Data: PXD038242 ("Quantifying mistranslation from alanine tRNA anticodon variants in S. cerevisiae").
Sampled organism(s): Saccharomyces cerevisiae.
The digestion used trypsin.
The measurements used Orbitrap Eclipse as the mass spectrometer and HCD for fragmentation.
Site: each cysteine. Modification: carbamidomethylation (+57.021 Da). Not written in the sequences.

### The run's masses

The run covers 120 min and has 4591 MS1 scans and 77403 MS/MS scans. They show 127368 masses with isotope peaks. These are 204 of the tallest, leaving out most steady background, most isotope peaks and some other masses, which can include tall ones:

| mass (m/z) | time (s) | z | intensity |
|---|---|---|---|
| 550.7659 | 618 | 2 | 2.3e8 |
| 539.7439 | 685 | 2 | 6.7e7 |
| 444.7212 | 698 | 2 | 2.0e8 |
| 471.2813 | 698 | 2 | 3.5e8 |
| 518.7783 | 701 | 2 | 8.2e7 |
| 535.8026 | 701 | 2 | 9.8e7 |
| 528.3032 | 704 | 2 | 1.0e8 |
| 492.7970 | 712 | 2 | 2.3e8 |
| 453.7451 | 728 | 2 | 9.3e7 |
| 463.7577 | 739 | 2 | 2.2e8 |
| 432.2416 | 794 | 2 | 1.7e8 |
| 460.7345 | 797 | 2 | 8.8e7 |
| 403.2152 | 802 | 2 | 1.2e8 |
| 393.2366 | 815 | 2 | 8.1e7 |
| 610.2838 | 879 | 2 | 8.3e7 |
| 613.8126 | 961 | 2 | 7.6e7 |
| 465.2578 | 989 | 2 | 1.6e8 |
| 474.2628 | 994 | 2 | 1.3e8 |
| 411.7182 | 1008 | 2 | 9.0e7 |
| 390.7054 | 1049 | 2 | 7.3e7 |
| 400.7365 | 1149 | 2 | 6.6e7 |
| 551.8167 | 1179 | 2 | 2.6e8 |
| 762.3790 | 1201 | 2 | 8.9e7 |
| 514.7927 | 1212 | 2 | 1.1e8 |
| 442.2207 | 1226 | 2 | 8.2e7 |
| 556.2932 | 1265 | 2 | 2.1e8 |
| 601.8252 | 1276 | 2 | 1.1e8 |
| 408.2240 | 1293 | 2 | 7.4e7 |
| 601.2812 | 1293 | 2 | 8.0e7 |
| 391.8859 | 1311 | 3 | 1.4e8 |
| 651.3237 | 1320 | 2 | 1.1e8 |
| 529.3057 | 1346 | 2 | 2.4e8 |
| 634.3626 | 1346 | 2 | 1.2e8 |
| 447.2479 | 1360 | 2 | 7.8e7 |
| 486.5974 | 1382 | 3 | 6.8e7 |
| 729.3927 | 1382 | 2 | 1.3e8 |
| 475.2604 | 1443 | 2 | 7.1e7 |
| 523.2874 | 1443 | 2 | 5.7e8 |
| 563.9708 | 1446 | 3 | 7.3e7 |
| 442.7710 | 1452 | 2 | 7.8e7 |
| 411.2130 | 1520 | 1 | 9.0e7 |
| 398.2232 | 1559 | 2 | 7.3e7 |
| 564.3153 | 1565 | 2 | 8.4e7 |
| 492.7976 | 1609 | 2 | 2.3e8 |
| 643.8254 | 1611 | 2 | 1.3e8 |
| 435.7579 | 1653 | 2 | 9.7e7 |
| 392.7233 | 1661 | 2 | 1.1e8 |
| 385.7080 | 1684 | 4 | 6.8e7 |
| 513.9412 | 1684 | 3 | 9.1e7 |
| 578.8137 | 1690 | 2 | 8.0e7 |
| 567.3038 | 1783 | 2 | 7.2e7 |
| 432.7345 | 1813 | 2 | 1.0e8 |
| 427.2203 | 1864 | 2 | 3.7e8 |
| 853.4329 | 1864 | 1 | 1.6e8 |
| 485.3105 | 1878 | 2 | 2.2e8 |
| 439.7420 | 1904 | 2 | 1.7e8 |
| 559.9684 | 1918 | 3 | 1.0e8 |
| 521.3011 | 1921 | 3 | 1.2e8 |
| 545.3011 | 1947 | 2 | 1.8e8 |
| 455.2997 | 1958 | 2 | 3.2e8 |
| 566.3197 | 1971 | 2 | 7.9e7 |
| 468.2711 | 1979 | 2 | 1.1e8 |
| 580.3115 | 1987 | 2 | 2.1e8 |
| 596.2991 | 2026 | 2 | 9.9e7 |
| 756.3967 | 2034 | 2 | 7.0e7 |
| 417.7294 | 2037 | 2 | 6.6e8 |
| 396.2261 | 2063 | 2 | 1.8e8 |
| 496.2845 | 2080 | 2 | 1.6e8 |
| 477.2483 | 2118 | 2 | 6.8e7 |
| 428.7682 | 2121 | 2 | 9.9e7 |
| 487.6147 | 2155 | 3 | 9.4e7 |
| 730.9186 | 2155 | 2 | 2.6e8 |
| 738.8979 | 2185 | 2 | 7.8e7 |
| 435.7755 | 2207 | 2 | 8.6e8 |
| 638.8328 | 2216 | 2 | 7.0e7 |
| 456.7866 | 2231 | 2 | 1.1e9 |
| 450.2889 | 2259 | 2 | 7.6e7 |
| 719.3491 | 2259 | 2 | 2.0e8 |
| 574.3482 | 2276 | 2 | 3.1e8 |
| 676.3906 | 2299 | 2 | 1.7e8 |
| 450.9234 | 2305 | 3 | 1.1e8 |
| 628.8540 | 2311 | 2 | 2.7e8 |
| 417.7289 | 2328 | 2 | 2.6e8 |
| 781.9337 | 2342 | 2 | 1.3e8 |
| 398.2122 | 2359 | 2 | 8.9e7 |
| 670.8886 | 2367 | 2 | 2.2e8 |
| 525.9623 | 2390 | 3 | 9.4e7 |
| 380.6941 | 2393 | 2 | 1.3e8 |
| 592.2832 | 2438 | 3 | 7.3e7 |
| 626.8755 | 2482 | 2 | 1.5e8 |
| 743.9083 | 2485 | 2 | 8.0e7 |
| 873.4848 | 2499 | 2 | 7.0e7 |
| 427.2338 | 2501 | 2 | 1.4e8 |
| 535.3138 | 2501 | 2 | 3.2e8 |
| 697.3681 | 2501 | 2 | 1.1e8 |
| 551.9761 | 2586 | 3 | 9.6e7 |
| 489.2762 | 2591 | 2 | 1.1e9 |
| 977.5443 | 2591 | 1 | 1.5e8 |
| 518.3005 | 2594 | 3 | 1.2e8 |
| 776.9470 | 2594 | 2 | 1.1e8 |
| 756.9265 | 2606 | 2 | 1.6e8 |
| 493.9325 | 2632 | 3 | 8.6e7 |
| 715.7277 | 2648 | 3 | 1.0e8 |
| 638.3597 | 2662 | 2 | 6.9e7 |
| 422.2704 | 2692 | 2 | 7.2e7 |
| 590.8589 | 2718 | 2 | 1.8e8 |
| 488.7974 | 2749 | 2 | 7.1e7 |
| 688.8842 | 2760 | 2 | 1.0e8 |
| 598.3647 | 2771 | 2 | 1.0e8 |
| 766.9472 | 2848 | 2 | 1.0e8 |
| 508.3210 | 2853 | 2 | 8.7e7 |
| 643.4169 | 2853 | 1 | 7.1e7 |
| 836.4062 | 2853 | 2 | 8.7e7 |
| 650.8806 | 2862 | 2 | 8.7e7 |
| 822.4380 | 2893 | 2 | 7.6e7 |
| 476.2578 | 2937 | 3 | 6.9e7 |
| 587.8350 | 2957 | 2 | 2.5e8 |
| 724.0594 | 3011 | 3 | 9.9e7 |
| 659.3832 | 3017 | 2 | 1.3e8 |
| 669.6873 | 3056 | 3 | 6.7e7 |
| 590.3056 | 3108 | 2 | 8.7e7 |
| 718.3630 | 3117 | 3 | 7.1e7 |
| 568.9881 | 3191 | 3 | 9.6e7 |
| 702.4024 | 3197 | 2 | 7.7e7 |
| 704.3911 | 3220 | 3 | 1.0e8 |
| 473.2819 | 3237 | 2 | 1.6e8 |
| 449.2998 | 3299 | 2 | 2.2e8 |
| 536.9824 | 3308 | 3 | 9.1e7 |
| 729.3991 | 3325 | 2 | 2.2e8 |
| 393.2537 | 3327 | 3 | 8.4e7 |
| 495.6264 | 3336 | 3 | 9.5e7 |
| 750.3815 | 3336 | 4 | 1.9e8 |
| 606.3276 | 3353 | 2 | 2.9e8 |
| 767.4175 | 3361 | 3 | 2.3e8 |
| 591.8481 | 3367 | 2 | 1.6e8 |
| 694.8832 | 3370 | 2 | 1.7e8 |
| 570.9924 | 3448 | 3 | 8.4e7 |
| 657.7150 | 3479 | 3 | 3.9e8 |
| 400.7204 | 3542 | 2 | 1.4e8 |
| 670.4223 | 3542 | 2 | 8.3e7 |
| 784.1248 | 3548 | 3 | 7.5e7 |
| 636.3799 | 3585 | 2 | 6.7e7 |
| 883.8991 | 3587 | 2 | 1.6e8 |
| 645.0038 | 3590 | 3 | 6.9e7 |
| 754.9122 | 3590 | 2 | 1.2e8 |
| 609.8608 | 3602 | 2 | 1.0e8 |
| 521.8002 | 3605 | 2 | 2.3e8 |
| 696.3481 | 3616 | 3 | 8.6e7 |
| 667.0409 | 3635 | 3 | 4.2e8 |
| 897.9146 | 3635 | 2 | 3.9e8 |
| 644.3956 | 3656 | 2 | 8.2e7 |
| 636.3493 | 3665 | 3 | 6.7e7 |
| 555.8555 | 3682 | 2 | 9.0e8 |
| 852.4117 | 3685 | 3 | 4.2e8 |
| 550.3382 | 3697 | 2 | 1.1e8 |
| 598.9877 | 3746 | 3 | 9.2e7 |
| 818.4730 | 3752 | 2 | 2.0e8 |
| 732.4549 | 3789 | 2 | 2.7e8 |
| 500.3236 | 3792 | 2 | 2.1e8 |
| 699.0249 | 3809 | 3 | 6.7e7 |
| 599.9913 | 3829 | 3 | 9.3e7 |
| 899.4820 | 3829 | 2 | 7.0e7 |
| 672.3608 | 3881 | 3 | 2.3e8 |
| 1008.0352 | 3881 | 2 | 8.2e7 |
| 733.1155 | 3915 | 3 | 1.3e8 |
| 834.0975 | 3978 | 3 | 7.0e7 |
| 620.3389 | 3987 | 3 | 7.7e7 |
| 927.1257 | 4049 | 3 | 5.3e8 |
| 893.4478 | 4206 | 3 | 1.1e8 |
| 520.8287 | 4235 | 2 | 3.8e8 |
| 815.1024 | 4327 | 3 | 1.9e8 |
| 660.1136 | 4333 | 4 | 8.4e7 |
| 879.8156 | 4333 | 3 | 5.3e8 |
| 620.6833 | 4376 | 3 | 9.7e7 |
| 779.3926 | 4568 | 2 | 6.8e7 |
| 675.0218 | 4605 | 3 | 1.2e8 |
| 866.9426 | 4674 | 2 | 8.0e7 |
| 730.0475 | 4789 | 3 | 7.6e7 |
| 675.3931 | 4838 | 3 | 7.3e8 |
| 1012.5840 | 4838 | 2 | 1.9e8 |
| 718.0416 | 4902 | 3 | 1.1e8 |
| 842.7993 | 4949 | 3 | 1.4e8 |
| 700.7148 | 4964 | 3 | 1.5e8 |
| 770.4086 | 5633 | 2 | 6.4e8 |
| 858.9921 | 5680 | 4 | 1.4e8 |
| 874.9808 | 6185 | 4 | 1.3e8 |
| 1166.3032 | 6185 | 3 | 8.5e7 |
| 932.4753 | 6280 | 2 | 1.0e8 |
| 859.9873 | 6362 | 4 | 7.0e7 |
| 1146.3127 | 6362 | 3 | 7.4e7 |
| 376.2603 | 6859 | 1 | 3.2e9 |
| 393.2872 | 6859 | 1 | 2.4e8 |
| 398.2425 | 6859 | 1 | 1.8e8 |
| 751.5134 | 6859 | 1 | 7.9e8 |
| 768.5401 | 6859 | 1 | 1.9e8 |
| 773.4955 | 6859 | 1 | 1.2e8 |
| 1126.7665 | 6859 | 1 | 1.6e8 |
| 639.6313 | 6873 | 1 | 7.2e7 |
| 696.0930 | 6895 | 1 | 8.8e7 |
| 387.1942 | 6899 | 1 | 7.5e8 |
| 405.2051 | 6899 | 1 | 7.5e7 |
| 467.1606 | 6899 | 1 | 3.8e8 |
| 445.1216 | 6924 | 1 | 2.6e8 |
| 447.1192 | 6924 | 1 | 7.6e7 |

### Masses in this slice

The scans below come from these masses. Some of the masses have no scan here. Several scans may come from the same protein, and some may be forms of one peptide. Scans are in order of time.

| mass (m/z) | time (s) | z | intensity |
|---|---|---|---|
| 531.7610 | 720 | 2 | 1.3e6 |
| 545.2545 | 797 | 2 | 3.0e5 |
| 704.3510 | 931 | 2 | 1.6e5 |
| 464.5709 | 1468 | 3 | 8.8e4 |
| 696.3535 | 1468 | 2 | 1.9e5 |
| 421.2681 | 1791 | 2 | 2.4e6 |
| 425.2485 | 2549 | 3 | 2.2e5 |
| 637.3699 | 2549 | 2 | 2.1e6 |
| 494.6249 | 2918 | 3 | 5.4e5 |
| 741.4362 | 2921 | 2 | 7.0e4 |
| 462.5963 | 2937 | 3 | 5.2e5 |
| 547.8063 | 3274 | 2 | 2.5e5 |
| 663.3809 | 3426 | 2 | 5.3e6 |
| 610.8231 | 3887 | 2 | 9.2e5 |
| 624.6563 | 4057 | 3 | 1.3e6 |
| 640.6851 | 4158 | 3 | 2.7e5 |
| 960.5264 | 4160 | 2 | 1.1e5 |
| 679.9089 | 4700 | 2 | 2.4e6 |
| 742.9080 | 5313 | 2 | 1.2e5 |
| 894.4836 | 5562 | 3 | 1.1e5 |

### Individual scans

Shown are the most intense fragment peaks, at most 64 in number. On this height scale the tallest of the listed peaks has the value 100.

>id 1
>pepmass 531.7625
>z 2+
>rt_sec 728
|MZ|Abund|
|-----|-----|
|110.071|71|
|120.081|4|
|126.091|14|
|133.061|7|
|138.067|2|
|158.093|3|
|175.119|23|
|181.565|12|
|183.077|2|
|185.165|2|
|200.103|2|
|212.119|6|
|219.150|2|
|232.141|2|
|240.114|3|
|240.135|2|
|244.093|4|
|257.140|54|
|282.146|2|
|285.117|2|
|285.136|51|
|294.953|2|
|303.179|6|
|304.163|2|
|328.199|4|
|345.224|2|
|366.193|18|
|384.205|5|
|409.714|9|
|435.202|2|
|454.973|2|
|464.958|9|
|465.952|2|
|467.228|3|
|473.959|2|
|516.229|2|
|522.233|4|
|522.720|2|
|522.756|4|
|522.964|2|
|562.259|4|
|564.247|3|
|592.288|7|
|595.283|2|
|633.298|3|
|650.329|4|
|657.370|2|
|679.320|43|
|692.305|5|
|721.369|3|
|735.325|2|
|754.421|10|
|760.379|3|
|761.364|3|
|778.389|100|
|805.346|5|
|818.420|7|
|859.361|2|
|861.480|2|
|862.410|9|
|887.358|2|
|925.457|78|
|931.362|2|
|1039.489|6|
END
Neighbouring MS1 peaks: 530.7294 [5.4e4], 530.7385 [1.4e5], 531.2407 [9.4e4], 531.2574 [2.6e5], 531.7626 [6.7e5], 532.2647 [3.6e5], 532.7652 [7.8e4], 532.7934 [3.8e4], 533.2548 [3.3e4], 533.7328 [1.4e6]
Match: HFVSSCK[Acetyl]R
Match probability: 99%
Runners-up: none
Annotated peaks: y1 at 175.12 | y2 at 345.22 | y4 at 592.29 | y5 at 679.32 | y6 at 778.39 | y7 at 925.46 | b2 at 285.14 | b3 at 384.21 | y1-NH3 at 158.09 | y2-NH3 at 328.20 | y6-H2O at 760.38 | y6-NH3 at 761.36 | b3-H2O at 366.19 | a2 at 257.14 | prec-H2O++ at 522.76 | Imm-H at 110.07 | Imm-F at 120.08 | Imm-K(ac)-NH3 at 126.09

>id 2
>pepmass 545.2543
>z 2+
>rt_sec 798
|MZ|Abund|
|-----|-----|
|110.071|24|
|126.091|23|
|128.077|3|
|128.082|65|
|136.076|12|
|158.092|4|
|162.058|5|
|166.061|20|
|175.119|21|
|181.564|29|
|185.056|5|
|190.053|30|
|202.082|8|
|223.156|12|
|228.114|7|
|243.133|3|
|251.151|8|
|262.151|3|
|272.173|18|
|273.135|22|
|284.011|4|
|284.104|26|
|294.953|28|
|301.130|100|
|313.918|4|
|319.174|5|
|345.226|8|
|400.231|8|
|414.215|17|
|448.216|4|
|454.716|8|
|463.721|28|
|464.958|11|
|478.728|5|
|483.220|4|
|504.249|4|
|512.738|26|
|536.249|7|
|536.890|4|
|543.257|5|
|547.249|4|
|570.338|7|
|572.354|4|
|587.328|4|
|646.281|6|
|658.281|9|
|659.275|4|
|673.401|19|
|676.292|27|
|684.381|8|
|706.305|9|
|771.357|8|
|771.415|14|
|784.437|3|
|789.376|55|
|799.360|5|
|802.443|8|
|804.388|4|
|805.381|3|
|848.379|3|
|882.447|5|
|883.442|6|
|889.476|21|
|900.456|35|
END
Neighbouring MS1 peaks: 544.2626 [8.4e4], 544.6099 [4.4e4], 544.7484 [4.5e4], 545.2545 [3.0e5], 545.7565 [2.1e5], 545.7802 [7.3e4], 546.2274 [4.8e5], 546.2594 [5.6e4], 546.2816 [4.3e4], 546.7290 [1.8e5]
Match: [Acetyl]-M[Oxidation]ESNK[Acetyl]QPR
Match probability: 99%
Runners-up: none
Annotated peaks: y1 at 175.12 | y2 at 272.17 | y3 at 400.23 | y4 at 570.34 | y5 at 684.38 | y6 at 771.42 | y7 at 900.46 | b1 at 190.05 | y1-NH3 at 158.09 | y7-H2O at 882.45 | a1 at 162.06 | prec-H2O++ at 536.25 | Imm-K(ac)-NH3 at 126.09

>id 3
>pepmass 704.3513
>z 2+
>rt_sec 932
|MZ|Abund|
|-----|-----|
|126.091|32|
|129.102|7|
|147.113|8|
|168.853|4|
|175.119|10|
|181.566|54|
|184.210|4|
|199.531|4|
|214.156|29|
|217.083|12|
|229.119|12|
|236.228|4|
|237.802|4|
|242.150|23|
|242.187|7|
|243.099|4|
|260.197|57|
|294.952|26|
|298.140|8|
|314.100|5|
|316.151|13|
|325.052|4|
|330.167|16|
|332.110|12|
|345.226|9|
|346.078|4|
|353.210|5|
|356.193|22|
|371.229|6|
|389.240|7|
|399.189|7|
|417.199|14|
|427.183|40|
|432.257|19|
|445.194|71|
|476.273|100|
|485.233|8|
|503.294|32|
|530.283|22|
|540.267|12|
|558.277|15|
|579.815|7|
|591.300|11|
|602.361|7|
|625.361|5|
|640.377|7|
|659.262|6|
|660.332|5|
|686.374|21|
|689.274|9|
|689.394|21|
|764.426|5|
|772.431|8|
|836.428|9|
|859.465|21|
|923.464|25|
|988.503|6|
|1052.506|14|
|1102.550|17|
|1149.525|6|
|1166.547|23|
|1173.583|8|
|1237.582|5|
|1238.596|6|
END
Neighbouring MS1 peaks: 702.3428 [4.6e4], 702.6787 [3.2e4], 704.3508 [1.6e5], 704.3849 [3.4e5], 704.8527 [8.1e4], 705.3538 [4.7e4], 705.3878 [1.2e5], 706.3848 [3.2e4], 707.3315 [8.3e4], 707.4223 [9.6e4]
Match: K[Acetyl]ANESM[Oxidation]SVASK[Acetyl]R
Match probability: 90%
Runners-up: none
Annotated peaks: y1 at 175.12 | y2 at 345.23 | y3 at 432.26 | y4 at 503.29 | y5 at 602.36 | y6 at 689.39 | y7 at 836.43 | y8 at 923.46 | y9 at 1052.51 | y10 at 1166.55 | y11 at 1237.58 | b2 at 242.15 | b3 at 356.19 | b4 at 485.23 | y7-CH4SO at 772.43 | y8-CH4SO at 859.47 | y9-CH4SO at 988.50 | y10-CH4SO at 1102.55 | y10-NH3 at 1149.53 | y11-CH4SO at 1173.58 | a2 at 214.16 | Imm-K(ac)-NH3 at 126.09

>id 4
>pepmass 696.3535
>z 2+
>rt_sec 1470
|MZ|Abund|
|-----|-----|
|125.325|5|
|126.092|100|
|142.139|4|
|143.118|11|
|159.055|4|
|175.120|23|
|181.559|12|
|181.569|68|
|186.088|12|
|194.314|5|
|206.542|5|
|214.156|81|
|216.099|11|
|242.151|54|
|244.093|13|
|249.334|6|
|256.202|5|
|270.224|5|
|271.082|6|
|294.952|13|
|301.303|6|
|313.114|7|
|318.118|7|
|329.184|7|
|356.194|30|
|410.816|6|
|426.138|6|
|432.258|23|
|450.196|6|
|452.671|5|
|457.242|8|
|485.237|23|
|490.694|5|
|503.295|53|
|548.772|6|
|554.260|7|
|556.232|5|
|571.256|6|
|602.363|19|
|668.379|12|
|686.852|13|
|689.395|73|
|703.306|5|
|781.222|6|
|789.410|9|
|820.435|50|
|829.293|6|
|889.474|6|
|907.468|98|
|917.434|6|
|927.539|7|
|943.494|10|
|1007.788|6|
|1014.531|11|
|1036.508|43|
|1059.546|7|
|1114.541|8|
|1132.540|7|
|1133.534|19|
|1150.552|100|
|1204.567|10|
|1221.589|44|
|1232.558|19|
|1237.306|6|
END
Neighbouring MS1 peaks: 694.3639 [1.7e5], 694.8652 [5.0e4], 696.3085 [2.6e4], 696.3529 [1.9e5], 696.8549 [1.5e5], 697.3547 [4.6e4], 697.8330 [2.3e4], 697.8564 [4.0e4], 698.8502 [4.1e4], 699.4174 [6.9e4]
Against scan 3, this peptide measures about 16.00 Da lighter. The peaks in common include that scan's b2, b3, b4, y1, y3, y4, y5 and y6. Shifted by that mass: scan 3's y7 to 820.44, y8 to 907.47, y9 to 1036.51, y10 to 1150.55, y11 to 1221.59.
Match: K[Acetyl]ANESMSVASK[Acetyl]R
Match probability: 90%
Runners-up: none
Annotated peaks: y1 at 175.12 | y3 at 432.26 | y4 at 503.30 | y5 at 602.36 | y6 at 689.40 | y7 at 820.44 | y8 at 907.47 | y9 at 1036.51 | y10 at 1150.55 | y11 at 1221.59 | b2 at 242.15 | b3 at 356.19 | b4 at 485.24 | b6 at 703.31 | y10-H2O at 1132.54 | y10-NH3 at 1133.53 | y11-NH3 at 1204.57 | b5-H2O at 554.26 | a1 at 143.12 | a2 at 214.16 | a4 at 457.24 | int. AN at 186.09 | int. NE-CO at 216.10 | int. NE at 244.09 | int. ASK[Acetyl] at 329.18 | Imm-K(ac)-NH3 at 126.09

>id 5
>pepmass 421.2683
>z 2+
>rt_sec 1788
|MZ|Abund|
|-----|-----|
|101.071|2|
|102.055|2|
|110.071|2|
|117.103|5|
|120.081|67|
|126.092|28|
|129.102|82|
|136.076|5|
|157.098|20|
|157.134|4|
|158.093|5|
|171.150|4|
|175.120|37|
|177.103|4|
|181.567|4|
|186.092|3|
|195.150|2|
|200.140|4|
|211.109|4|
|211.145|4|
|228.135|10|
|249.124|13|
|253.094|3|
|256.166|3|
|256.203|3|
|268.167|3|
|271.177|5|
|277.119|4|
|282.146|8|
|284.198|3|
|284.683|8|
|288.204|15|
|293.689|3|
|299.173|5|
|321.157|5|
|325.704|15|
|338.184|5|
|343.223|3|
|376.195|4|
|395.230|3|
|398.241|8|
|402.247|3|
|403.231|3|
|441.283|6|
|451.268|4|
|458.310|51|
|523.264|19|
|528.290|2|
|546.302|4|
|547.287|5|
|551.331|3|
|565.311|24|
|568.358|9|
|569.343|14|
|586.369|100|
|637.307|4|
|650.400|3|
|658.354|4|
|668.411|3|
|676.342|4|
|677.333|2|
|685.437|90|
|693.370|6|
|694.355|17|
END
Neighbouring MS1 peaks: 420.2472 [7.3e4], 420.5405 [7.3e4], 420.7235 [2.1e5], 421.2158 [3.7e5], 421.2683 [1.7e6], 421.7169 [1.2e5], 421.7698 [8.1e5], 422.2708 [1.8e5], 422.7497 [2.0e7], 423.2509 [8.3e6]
Match: GVVQK[Acetyl]LR
Match probability: 90%
Runners-up: none
Annotated peaks: y1 at 175.12 | y2 at 288.20 | y3 at 458.31 | y4 at 586.37 | y4++ at 293.69 | y5 at 685.44 | y5++ at 343.22 | b2 at 157.10 | b3 at 256.17 | y1-NH3 at 158.09 | y2-NH3 at 271.18 | y3-NH3 at 441.28 | y4-H2O at 568.36 | y4-NH3 at 569.34 | y5-NH3 at 668.41 | a2 at 129.10 | int. VQ-CO at 200.14 | int. VQ at 228.14 | int. K[Acetyl]L-CO at 256.20 | int. K[Acetyl]L at 284.20 | int. QK[Acetyl] at 299.17 | int. VQK[Acetyl] at 398.24 | Imm-Q at 101.07 | Imm-K(ac)-NH3 at 126.09

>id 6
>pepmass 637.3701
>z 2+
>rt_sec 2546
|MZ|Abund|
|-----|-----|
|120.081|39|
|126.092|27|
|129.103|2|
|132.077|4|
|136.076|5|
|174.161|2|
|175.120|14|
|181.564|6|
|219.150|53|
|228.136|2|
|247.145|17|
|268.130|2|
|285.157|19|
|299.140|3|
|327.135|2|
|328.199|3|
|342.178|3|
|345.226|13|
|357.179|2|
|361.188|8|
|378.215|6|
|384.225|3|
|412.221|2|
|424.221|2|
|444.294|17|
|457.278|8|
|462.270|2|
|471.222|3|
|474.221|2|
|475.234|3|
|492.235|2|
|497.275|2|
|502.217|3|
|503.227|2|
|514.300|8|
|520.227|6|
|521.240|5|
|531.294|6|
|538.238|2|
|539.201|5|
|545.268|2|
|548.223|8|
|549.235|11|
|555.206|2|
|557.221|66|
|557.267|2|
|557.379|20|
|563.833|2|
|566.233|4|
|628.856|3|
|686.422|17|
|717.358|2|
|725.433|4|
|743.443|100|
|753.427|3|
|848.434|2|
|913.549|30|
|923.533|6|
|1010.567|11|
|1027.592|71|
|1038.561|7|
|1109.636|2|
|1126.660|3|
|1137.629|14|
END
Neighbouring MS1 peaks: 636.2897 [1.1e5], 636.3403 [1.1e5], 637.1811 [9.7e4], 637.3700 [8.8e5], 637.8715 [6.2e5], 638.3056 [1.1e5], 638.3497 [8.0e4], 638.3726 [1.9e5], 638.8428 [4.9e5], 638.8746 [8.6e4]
Match: FVNK[Acetyl]GEIVK[Acetyl]R
Match probability: 90%
Runners-up: none
Annotated peaks: y1 at 175.12 | y2 at 345.23 | y3 at 444.29 | y4 at 557.38 | y5 at 686.42 | y6 at 743.44 | y7 at 913.55 | y7++ at 457.28 | y8 at 1027.59 | y8++ at 514.30 | y9 at 1126.66 | y9++ at 563.83 | b2 at 247.15 | b3 at 361.19 | b4 at 531.29 | b6 at 717.36 | y2-NH3 at 328.20 | y6-H2O at 725.43 | y8-NH3 at 1010.57 | y9-NH3 at 1109.64 | a2 at 219.15 | prec-NH3++ at 628.86 | int. K[Acetyl]G at 228.14 | int. NK[Acetyl] at 285.16 | int. NK[Acetyl]G at 342.18 | int. K[Acetyl]GE at 357.18 | int. VNK[Acetyl] at 384.23 | int. NK[Acetyl]GE at 471.22 | Imm-F at 120.08 | Imm-K(ac)-NH3 at 126.09

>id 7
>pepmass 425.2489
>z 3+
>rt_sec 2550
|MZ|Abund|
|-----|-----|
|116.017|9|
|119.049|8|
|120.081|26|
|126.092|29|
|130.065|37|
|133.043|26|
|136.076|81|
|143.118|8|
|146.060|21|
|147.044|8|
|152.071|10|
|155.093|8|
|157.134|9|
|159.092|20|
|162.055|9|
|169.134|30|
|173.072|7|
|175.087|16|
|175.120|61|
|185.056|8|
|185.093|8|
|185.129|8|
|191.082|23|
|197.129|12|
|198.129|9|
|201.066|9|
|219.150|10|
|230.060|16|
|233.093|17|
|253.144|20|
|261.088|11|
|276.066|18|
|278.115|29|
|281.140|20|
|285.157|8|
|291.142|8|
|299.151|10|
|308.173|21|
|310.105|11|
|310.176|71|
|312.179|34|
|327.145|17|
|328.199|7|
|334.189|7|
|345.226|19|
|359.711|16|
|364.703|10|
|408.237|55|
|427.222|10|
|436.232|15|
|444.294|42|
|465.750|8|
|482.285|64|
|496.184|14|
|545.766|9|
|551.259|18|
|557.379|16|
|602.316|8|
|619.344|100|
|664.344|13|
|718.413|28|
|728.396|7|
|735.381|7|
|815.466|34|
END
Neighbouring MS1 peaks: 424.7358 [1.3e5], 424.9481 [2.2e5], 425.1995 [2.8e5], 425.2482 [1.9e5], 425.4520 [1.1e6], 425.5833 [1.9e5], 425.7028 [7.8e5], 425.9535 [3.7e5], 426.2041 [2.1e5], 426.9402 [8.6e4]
Match: FVNK[Acetyl]GEIVK[Acetyl]R
Match probability: 35%
Runners-up: none
Annotated peaks: y1 at 175.12 | y2 at 345.23 | y3 at 444.29 | y4 at 557.38 | y2-NH3 at 328.20 | a2 at 219.15 | Imm-F at 120.08 | Imm-K(ac)-NH3 at 126.09 | Imm-K(ac) at 143.12

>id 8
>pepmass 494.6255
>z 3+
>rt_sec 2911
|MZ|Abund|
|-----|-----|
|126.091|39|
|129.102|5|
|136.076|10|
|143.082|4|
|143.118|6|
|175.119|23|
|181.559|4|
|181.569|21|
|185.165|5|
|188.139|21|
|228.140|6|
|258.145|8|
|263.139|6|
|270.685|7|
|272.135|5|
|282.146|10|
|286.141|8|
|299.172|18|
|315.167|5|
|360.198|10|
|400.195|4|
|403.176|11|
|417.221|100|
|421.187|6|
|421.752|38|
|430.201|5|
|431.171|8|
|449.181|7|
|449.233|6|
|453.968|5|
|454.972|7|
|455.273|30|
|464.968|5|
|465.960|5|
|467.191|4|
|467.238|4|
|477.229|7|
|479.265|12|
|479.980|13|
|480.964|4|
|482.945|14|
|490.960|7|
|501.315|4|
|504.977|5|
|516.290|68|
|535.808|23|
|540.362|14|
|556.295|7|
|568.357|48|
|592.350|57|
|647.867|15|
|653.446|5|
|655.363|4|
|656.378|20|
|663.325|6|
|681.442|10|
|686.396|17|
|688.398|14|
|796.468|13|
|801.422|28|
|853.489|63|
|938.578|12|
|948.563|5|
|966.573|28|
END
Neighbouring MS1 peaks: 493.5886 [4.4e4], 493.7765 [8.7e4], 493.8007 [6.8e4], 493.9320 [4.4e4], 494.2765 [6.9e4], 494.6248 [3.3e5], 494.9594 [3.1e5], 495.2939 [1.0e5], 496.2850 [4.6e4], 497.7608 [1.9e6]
Match: RK[Acetyl]QILDGLVGANR
Match probability: 99%
Runners-up: none
Annotated peaks: y1 at 175.12 | y3 at 360.20 | y4 at 417.22 | y5 at 516.29 | y7 at 686.40 | y8 at 801.42 | b3 at 455.27 | b3++ at 228.14 | b4 at 568.36 | b5 at 681.44 | b6 at 796.47 | b7 at 853.49 | b8 at 966.57 | y2-NH3 at 272.14 | y4-NH3 at 400.20 | b8-H2O at 948.56 | a4 at 540.36 | a5 at 653.45 | a8 at 938.58 | int. LDG at 286.14 | int. K[Acetyl]Q at 299.17 | Imm-K(ac)-NH3 at 126.09 | Imm-K(ac) at 143.12

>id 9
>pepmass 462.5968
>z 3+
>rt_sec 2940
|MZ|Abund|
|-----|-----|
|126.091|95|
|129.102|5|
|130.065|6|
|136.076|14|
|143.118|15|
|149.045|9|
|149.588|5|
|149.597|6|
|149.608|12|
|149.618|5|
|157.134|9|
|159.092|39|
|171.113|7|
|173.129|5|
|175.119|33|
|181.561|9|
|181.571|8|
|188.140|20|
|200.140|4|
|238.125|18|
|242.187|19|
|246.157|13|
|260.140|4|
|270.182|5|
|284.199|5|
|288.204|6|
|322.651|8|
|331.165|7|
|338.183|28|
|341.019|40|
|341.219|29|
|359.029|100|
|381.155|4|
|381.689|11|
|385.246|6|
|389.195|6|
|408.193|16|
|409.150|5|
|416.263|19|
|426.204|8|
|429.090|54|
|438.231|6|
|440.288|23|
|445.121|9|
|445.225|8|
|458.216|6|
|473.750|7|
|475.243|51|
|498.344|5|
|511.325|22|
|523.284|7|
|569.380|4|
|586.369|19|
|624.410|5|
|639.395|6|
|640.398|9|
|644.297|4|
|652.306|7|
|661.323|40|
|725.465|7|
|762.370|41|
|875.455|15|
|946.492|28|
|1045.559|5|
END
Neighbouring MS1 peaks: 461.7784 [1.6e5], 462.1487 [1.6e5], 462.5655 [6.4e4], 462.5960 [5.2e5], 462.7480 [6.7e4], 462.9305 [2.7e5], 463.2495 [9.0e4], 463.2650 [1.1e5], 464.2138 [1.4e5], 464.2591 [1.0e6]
Match: K[Acetyl]K[Acetyl]VALTWHYR
Match probability: 85%
Runners-up: none
Annotated peaks: y1 at 175.12 | y2 at 338.18 | y3 at 475.24 | y3++ at 238.13 | y4 at 661.32 | y4++ at 331.17 | y5 at 762.37 | y5++ at 381.69 | y6 at 875.46 | y6++ at 438.23 | y7 at 946.49 | y7++ at 473.75 | y8 at 1045.56 | y8++ at 523.28 | b2 at 341.22 | b2++ at 171.11 | b3 at 440.29 | b4 at 511.33 | b5 at 624.41 | y3-NH3 at 458.22 | y4-NH3 at 644.30 | y4-NH3++ at 322.65 | a1 at 143.12 | int. K[Acetyl]V-CO at 242.19 | int. K[Acetyl]V at 270.18 | int. VAL at 284.20 | int. VALT at 385.25 | Imm-K(ac)-NH3 at 126.09 | Imm-Y at 136.08 | Imm-W at 159.09

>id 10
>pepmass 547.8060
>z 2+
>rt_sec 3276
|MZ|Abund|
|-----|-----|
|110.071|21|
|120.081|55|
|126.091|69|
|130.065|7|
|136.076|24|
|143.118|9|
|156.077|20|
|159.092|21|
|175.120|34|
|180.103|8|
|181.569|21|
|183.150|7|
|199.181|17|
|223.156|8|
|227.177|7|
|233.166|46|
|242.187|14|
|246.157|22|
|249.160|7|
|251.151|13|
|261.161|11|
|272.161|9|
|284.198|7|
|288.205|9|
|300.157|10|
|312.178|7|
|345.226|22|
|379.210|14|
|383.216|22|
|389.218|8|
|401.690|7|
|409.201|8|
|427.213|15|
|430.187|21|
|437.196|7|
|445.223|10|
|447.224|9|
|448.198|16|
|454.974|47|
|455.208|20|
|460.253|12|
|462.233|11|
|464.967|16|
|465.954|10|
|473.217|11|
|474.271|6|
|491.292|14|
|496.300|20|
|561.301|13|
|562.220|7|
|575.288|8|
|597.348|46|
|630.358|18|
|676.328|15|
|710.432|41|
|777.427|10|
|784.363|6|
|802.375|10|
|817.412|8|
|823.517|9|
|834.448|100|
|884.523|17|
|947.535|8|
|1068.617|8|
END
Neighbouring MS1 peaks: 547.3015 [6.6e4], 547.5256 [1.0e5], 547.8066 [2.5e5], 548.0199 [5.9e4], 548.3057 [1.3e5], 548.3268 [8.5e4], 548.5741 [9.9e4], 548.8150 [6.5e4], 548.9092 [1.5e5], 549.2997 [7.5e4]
Match: FLGFK[Acetyl]DK[Acetyl]R
Match probability: 90%
Runners-up: none
Annotated peaks: y1 at 175.12 | y2 at 345.23 | y3 at 460.25 | y4 at 630.36 | y5 at 777.43 | y5++ at 389.22 | y6 at 834.45 | y7 at 947.54 | y7++ at 474.27 | b2 at 261.16 | a2 at 233.17 | Imm-F at 120.08 | Imm-K(ac)-NH3 at 126.09 | Imm-K(ac) at 143.12

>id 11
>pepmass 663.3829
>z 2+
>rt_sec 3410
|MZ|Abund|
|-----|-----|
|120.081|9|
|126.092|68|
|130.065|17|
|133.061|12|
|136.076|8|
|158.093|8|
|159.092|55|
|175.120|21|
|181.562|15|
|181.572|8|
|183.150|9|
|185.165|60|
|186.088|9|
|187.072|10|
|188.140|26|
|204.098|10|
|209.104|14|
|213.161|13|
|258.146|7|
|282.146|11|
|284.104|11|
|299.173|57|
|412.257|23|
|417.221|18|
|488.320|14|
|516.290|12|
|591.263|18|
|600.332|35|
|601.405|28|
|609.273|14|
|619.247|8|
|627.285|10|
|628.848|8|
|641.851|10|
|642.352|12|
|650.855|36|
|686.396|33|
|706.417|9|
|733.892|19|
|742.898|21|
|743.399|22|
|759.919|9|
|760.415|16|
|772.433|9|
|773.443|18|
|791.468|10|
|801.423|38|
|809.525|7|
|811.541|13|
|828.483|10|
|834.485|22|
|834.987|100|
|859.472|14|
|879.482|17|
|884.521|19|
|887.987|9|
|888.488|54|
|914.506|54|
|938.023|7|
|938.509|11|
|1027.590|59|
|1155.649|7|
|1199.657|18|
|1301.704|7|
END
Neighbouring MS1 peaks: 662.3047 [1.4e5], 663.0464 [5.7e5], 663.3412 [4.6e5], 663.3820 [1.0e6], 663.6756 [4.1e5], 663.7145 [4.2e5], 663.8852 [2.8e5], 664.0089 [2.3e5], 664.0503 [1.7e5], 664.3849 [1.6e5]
Compared with scan 8, the neutral mass is about 156.10 Da lighter. Recurring here: scan 8's y1, y4, y5, y7 and y8. Moved by the same mass: scan 8's b3 to 299.17 (b2 here), b4 to 412.26 (b3 here).
Match: K[Acetyl]QILDGLVGANR
Match probability: 99%
Runners-up: none
Annotated peaks: y1 at 175.12 | y4 at 417.22 | y5 at 516.29 | y7 at 686.40 | y8 at 801.42 | y9 at 914.51 | y10 at 1027.59 | y11 at 1155.65 | b2 at 299.17 | b3 at 412.26 | y1-NH3 at 158.09 | b2-NH3 at 282.15 | Imm-K(ac)-NH3 at 126.09

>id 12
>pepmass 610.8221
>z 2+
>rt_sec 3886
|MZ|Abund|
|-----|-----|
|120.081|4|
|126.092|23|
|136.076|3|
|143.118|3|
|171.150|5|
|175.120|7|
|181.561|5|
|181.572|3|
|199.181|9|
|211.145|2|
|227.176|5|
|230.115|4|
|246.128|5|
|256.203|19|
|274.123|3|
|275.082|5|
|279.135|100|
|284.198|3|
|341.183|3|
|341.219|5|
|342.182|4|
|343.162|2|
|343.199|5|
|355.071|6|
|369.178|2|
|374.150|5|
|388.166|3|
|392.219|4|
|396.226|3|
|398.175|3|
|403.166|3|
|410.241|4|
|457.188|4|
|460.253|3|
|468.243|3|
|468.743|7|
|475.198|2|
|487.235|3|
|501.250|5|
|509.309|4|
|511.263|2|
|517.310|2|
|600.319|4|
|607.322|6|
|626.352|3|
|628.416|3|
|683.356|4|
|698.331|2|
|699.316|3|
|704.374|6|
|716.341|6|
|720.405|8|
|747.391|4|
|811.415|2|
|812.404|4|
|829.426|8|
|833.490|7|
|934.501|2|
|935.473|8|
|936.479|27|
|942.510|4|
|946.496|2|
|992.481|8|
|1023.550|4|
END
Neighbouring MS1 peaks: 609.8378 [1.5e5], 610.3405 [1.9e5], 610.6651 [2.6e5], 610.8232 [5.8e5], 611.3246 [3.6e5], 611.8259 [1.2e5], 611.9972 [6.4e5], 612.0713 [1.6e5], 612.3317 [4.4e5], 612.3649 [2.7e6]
Match: IINCVTQLPY
Match probability: 99%
Runners-up: none
Annotated peaks: y2 at 279.14 | y3 at 392.22 | b2 at 227.18 | b3 at 341.22 | b4 at 501.25 | b5 at 600.32 | b7 at 829.43 | b8 at 942.51 | b6-H2O at 683.36 | b7-H2O at 811.42 | b7-NH3 at 812.40 | a2 at 199.18 | int. TQL at 343.20 | int. NCV at 374.15 | int. INC at 388.17 | int. NCVT at 475.20 | int. INCV at 487.24 | Imm-Y at 136.08

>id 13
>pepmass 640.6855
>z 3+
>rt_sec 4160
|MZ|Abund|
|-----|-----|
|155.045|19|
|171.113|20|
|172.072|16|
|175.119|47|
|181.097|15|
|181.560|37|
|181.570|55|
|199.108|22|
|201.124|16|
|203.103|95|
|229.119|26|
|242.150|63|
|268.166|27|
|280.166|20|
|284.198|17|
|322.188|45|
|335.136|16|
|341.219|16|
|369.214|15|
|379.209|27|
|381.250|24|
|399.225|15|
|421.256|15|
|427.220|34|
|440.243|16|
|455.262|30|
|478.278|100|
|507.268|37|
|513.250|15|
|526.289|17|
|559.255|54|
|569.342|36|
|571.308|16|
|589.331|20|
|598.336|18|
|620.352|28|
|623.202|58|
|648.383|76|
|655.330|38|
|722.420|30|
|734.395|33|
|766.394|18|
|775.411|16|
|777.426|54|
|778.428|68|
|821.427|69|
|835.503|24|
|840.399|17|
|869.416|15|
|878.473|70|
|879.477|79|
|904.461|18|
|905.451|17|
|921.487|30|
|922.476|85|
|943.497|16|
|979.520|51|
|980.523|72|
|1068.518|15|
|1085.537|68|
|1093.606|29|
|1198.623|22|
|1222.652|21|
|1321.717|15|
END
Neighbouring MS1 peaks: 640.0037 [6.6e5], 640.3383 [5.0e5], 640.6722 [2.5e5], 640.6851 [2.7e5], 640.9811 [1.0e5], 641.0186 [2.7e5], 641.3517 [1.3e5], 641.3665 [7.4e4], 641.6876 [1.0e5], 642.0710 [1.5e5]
Match: LQVNPK[Acetyl]LYTSNLQGFR
Match probability: 99%
Runners-up: none
Annotated peaks: y1 at 175.12 | y2 at 322.19 | y3 at 379.21 | y4 at 507.27 | y5 at 620.35 | y6 at 734.40 | y7 at 821.43 | y8 at 922.48 | y9 at 1085.54 | y10 at 1198.62 | b2 at 242.15 | b3 at 341.22 | b4 at 455.26 | b6 at 722.42 | b7 at 835.50 | y8-H2O at 904.46 | y8-NH3 at 905.45 | y9-NH3 at 1068.52 | int. PK[Acetyl]L at 381.25

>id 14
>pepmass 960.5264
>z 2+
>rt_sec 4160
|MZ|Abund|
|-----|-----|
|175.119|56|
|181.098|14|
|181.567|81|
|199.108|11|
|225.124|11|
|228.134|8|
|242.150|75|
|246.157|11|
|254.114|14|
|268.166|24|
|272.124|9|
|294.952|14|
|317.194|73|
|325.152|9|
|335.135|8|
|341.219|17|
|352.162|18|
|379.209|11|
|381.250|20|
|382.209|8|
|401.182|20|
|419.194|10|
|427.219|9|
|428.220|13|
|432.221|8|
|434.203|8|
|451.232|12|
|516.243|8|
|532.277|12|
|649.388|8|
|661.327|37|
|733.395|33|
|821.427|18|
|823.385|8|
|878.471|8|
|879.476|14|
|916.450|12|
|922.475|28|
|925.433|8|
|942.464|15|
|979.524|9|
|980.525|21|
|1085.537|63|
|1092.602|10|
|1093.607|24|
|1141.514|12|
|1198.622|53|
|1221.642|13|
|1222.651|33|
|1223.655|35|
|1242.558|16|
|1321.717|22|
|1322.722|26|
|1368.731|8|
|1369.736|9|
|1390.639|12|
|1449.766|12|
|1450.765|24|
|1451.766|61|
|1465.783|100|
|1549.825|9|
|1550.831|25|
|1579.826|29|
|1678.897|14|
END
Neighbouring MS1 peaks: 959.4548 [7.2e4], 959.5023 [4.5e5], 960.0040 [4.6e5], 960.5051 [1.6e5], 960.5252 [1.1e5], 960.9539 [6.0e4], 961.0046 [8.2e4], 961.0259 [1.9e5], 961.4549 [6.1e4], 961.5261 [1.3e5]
Same neutral mass as scan 13, in a different charge state and at about the same time. The peaks in common include scan 13's b2, b3, y1, y3, y7, y8, y9 and y10.
Match: LQVNPK[Acetyl]LYTSNLQGFR
Match probability: 99%
Runners-up: none
Annotated peaks: y1 at 175.12 | y3 at 379.21 | y7 at 821.43 | y8 at 922.48 | y9 at 1085.54 | y10 at 1198.62 | y11 at 1368.73 | y12 at 1465.78 | y12++ at 733.40 | y13 at 1579.83 | y14 at 1678.90 | b2 at 242.15 | b3 at 341.22 | b2-NH3 at 225.12 | int. PK[Acetyl]L at 381.25 | int. NPK[Acetyl] at 382.21 | y11 iso1 at 1369.74

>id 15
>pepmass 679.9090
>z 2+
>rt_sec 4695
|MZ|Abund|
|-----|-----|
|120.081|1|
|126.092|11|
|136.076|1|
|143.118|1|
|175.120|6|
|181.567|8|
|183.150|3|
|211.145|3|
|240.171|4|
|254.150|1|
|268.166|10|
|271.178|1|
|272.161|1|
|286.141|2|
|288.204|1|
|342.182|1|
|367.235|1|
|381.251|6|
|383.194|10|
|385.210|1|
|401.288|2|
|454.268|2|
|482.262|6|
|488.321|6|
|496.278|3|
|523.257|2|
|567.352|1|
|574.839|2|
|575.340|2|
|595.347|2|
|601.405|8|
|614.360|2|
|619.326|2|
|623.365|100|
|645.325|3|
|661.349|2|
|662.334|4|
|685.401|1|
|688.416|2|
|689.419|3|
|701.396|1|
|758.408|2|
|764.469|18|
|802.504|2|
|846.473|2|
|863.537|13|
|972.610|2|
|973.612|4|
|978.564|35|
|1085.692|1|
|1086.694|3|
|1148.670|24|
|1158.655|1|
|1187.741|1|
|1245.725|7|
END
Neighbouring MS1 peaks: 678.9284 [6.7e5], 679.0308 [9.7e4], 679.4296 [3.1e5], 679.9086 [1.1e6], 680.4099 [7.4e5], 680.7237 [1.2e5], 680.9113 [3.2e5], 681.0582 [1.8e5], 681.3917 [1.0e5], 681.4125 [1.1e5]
Match: IPK[Acetyl]DVYLSLLR
Match probability: 99%
Runners-up: none
Annotated peaks: y1 at 175.12 | y2 at 288.20 | y3 at 401.29 | y4 at 488.32 | y5 at 601.41 | y6 at 764.47 | y7 at 863.54 | y8 at 978.56 | y9 at 1148.67 | y9++ at 574.84 | y10 at 1245.73 | y10++ at 623.37 | b2 at 211.15 | b3 at 381.25 | b4 at 496.28 | b5 at 595.35 | b6 at 758.41 | y2-NH3 at 271.18 | y10-H2O++ at 614.36 | a2 at 183.15 | a5 at 567.35 | int. PK[Acetyl]-CO at 240.17 | int. PK[Acetyl] at 268.17 | int. K[Acetyl]D at 286.14 | int. PK[Acetyl]D at 383.19 | int. K[Acetyl]DV at 385.21 | int. PK[Acetyl]DV at 482.26 | int. PK[Acetyl]DVY at 645.33 | Imm-K(ac)-NH3 at 126.09 | Imm-Y at 136.08 | Imm-K(ac) at 143.12 | y9++ iso1 at 575.34

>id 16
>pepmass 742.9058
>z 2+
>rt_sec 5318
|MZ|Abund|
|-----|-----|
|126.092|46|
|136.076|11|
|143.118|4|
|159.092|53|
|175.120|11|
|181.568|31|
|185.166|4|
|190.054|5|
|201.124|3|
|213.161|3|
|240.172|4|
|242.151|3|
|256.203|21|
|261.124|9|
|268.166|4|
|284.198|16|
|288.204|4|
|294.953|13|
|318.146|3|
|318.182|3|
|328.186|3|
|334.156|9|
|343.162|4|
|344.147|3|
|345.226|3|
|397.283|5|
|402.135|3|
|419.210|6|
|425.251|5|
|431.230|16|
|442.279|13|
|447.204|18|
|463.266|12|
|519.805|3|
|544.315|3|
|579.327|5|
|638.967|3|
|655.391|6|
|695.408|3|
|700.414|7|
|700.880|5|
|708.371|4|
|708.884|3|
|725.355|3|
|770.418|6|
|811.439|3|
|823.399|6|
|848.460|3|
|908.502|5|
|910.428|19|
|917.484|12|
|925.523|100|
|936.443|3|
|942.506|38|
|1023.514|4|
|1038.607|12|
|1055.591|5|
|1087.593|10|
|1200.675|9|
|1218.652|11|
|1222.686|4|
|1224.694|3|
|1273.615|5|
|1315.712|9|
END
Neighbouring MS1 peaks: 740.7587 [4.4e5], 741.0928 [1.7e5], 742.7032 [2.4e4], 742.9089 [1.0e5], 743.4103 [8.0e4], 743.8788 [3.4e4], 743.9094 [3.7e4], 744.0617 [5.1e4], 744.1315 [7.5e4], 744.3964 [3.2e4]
Match: [Acetyl]-AFWLPQNIQK[Acetyl]R
Match probability: 99%
Runners-up: none
Annotated peaks: y1 at 175.12 | y2 at 345.23 | y5 at 700.41 | y7 at 925.52 | y7++ at 463.27 | y8 at 1038.61 | y8++ at 519.81 | y9 at 1224.69 | b2 at 261.12 | b3 at 447.20 | y6-NH3 at 811.44 | y7-NH3 at 908.50 | a3 at 419.21 | Imm-K(ac)-NH3 at 126.09 | Imm-K(ac) at 143.12 | Imm-W at 159.09

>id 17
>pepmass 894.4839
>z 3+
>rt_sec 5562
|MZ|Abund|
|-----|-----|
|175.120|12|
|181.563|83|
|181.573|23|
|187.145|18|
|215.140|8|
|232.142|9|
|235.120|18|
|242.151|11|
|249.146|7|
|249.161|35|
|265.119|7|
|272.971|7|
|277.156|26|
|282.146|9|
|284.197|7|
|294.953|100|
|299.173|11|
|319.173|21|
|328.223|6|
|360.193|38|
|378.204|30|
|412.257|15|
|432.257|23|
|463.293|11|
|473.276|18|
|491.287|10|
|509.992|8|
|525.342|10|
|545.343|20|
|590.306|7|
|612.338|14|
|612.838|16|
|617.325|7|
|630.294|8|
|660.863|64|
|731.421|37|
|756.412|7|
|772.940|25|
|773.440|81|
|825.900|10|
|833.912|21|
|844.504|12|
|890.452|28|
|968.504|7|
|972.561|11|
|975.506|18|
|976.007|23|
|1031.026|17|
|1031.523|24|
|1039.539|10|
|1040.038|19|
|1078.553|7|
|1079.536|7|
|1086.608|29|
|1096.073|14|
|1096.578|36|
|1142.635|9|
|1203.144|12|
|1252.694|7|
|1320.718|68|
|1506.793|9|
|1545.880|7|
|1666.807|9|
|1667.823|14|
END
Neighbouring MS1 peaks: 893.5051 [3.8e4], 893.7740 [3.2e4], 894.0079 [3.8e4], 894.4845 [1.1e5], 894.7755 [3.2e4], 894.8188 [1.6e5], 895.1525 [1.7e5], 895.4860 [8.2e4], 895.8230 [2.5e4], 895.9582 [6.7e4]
Match: LYTILQK[Acetyl]LCADPHNQIWIISGR
Match probability: 99%
Runners-up: none
Annotated peaks: y1 at 175.12 | y2 at 232.14 | y3 at 319.17 | y4 at 432.26 | y5 at 545.34 | y6 at 731.42 | y7 at 844.50 | y8 at 972.56 | y9 at 1086.61 | y10++ at 612.34 | y11 at 1320.72 | y11++ at 660.86 | y13 at 1506.79 | y14 at 1666.81 | y14++ at 833.91 | y15++ at 890.45 | y16++ at 975.51 | y17++ at 1039.54 | y18++ at 1096.07 | y20++ at 1203.14 | b2 at 277.16 | b3 at 378.20 | b4 at 491.29 | b16++ at 976.01 | y17-NH3++ at 1031.03 | b3-H2O at 360.19 | b4-H2O at 473.28 | a2 at 249.16 | a4 at 463.29 | int. TI-CO at 187.15 | int. TI at 215.14 | int. PH at 235.12 | int. LQ at 242.15 | int. YT at 265.12 | int. K[Acetyl]L at 284.20 | int. QK[Acetyl] at 299.17 | int. TIL at 328.22 | int. LQK[Acetyl] at 412.26 | int. ILQK[Acetyl] at 525.34 | int. PHNQI at 590.31 | y10++ iso1 at 612.84 | y17-NH3++ iso1 at 1031.52 | y17++ iso1 at 1040.04 | y14 iso1 at 1667.82

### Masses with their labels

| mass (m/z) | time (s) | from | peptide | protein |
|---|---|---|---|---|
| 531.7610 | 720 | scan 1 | HFVSSCK[Acetyl]R | TPS2 |
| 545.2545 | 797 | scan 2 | [Acetyl]-M[Oxidation]ESNK[Acetyl]QPR | PIC2 |
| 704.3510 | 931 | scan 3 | K[Acetyl]ANESM[Oxidation]SVASK[Acetyl]R | PIC2 |
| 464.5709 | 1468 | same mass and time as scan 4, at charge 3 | K[Acetyl]ANESMSVASK[Acetyl]R | PIC2 |
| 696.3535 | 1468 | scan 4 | K[Acetyl]ANESMSVASK[Acetyl]R | PIC2 |
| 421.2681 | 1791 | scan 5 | GVVQK[Acetyl]LR | TPS2 |
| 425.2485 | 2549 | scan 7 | FVNK[Acetyl]GEIVK[Acetyl]R (only a guess) | TPS2, if the peptide is right |
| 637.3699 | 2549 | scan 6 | FVNK[Acetyl]GEIVK[Acetyl]R | TPS2 |
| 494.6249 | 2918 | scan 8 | RK[Acetyl]QILDGLVGANR | TPS2 |
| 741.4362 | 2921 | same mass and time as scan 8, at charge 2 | RK[Acetyl]QILDGLVGANR | TPS2 |
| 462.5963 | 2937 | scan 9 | K[Acetyl]K[Acetyl]VALTWHYR | TPS2 |
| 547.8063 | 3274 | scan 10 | FLGFK[Acetyl]DK[Acetyl]R | ATG2 |
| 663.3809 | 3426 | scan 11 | K[Acetyl]QILDGLVGANR | TPS2 |
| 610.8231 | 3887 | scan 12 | IINCVTQLPY | TPS2 |
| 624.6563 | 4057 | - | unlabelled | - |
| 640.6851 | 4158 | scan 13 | LQVNPK[Acetyl]LYTSNLQGFR | PIC2 |
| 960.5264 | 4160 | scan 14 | LQVNPK[Acetyl]LYTSNLQGFR | PIC2 |
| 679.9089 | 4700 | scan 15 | IPK[Acetyl]DVYLSLLR | TPS2 |
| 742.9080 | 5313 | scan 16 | [Acetyl]-AFWLPQNIQK[Acetyl]R | ATG2 |
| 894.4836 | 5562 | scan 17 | LYTILQK[Acetyl]LCADPHNQIWIISGR | TPS2 |

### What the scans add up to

- Scans 1, 5, 6, 8, 9, 11, 12, 15 and 17: 9 peptides of Trehalose-phosphatase (TPS2, P31688). These scans cover residues 16-25, 245-257, 268-275, 353-359, 425-435, 598-619, 687-696 and 738-747 of its 896 residues. Scan 7 may belong here too.
- Scans 2, 3, 4, 13 and 14: 3 peptides of Mitochondrial phosphate carrier protein 2 (PIC2, P40035). These scans cover residues 1-8, 46-61 and 244-255 of its 300 residues.
- Scans 10 and 16: 2 peptides of Autophagy-related protein 2 (ATG2, P53855). These scans cover residues 2-12 and 1243-1250 of its 1592 residues.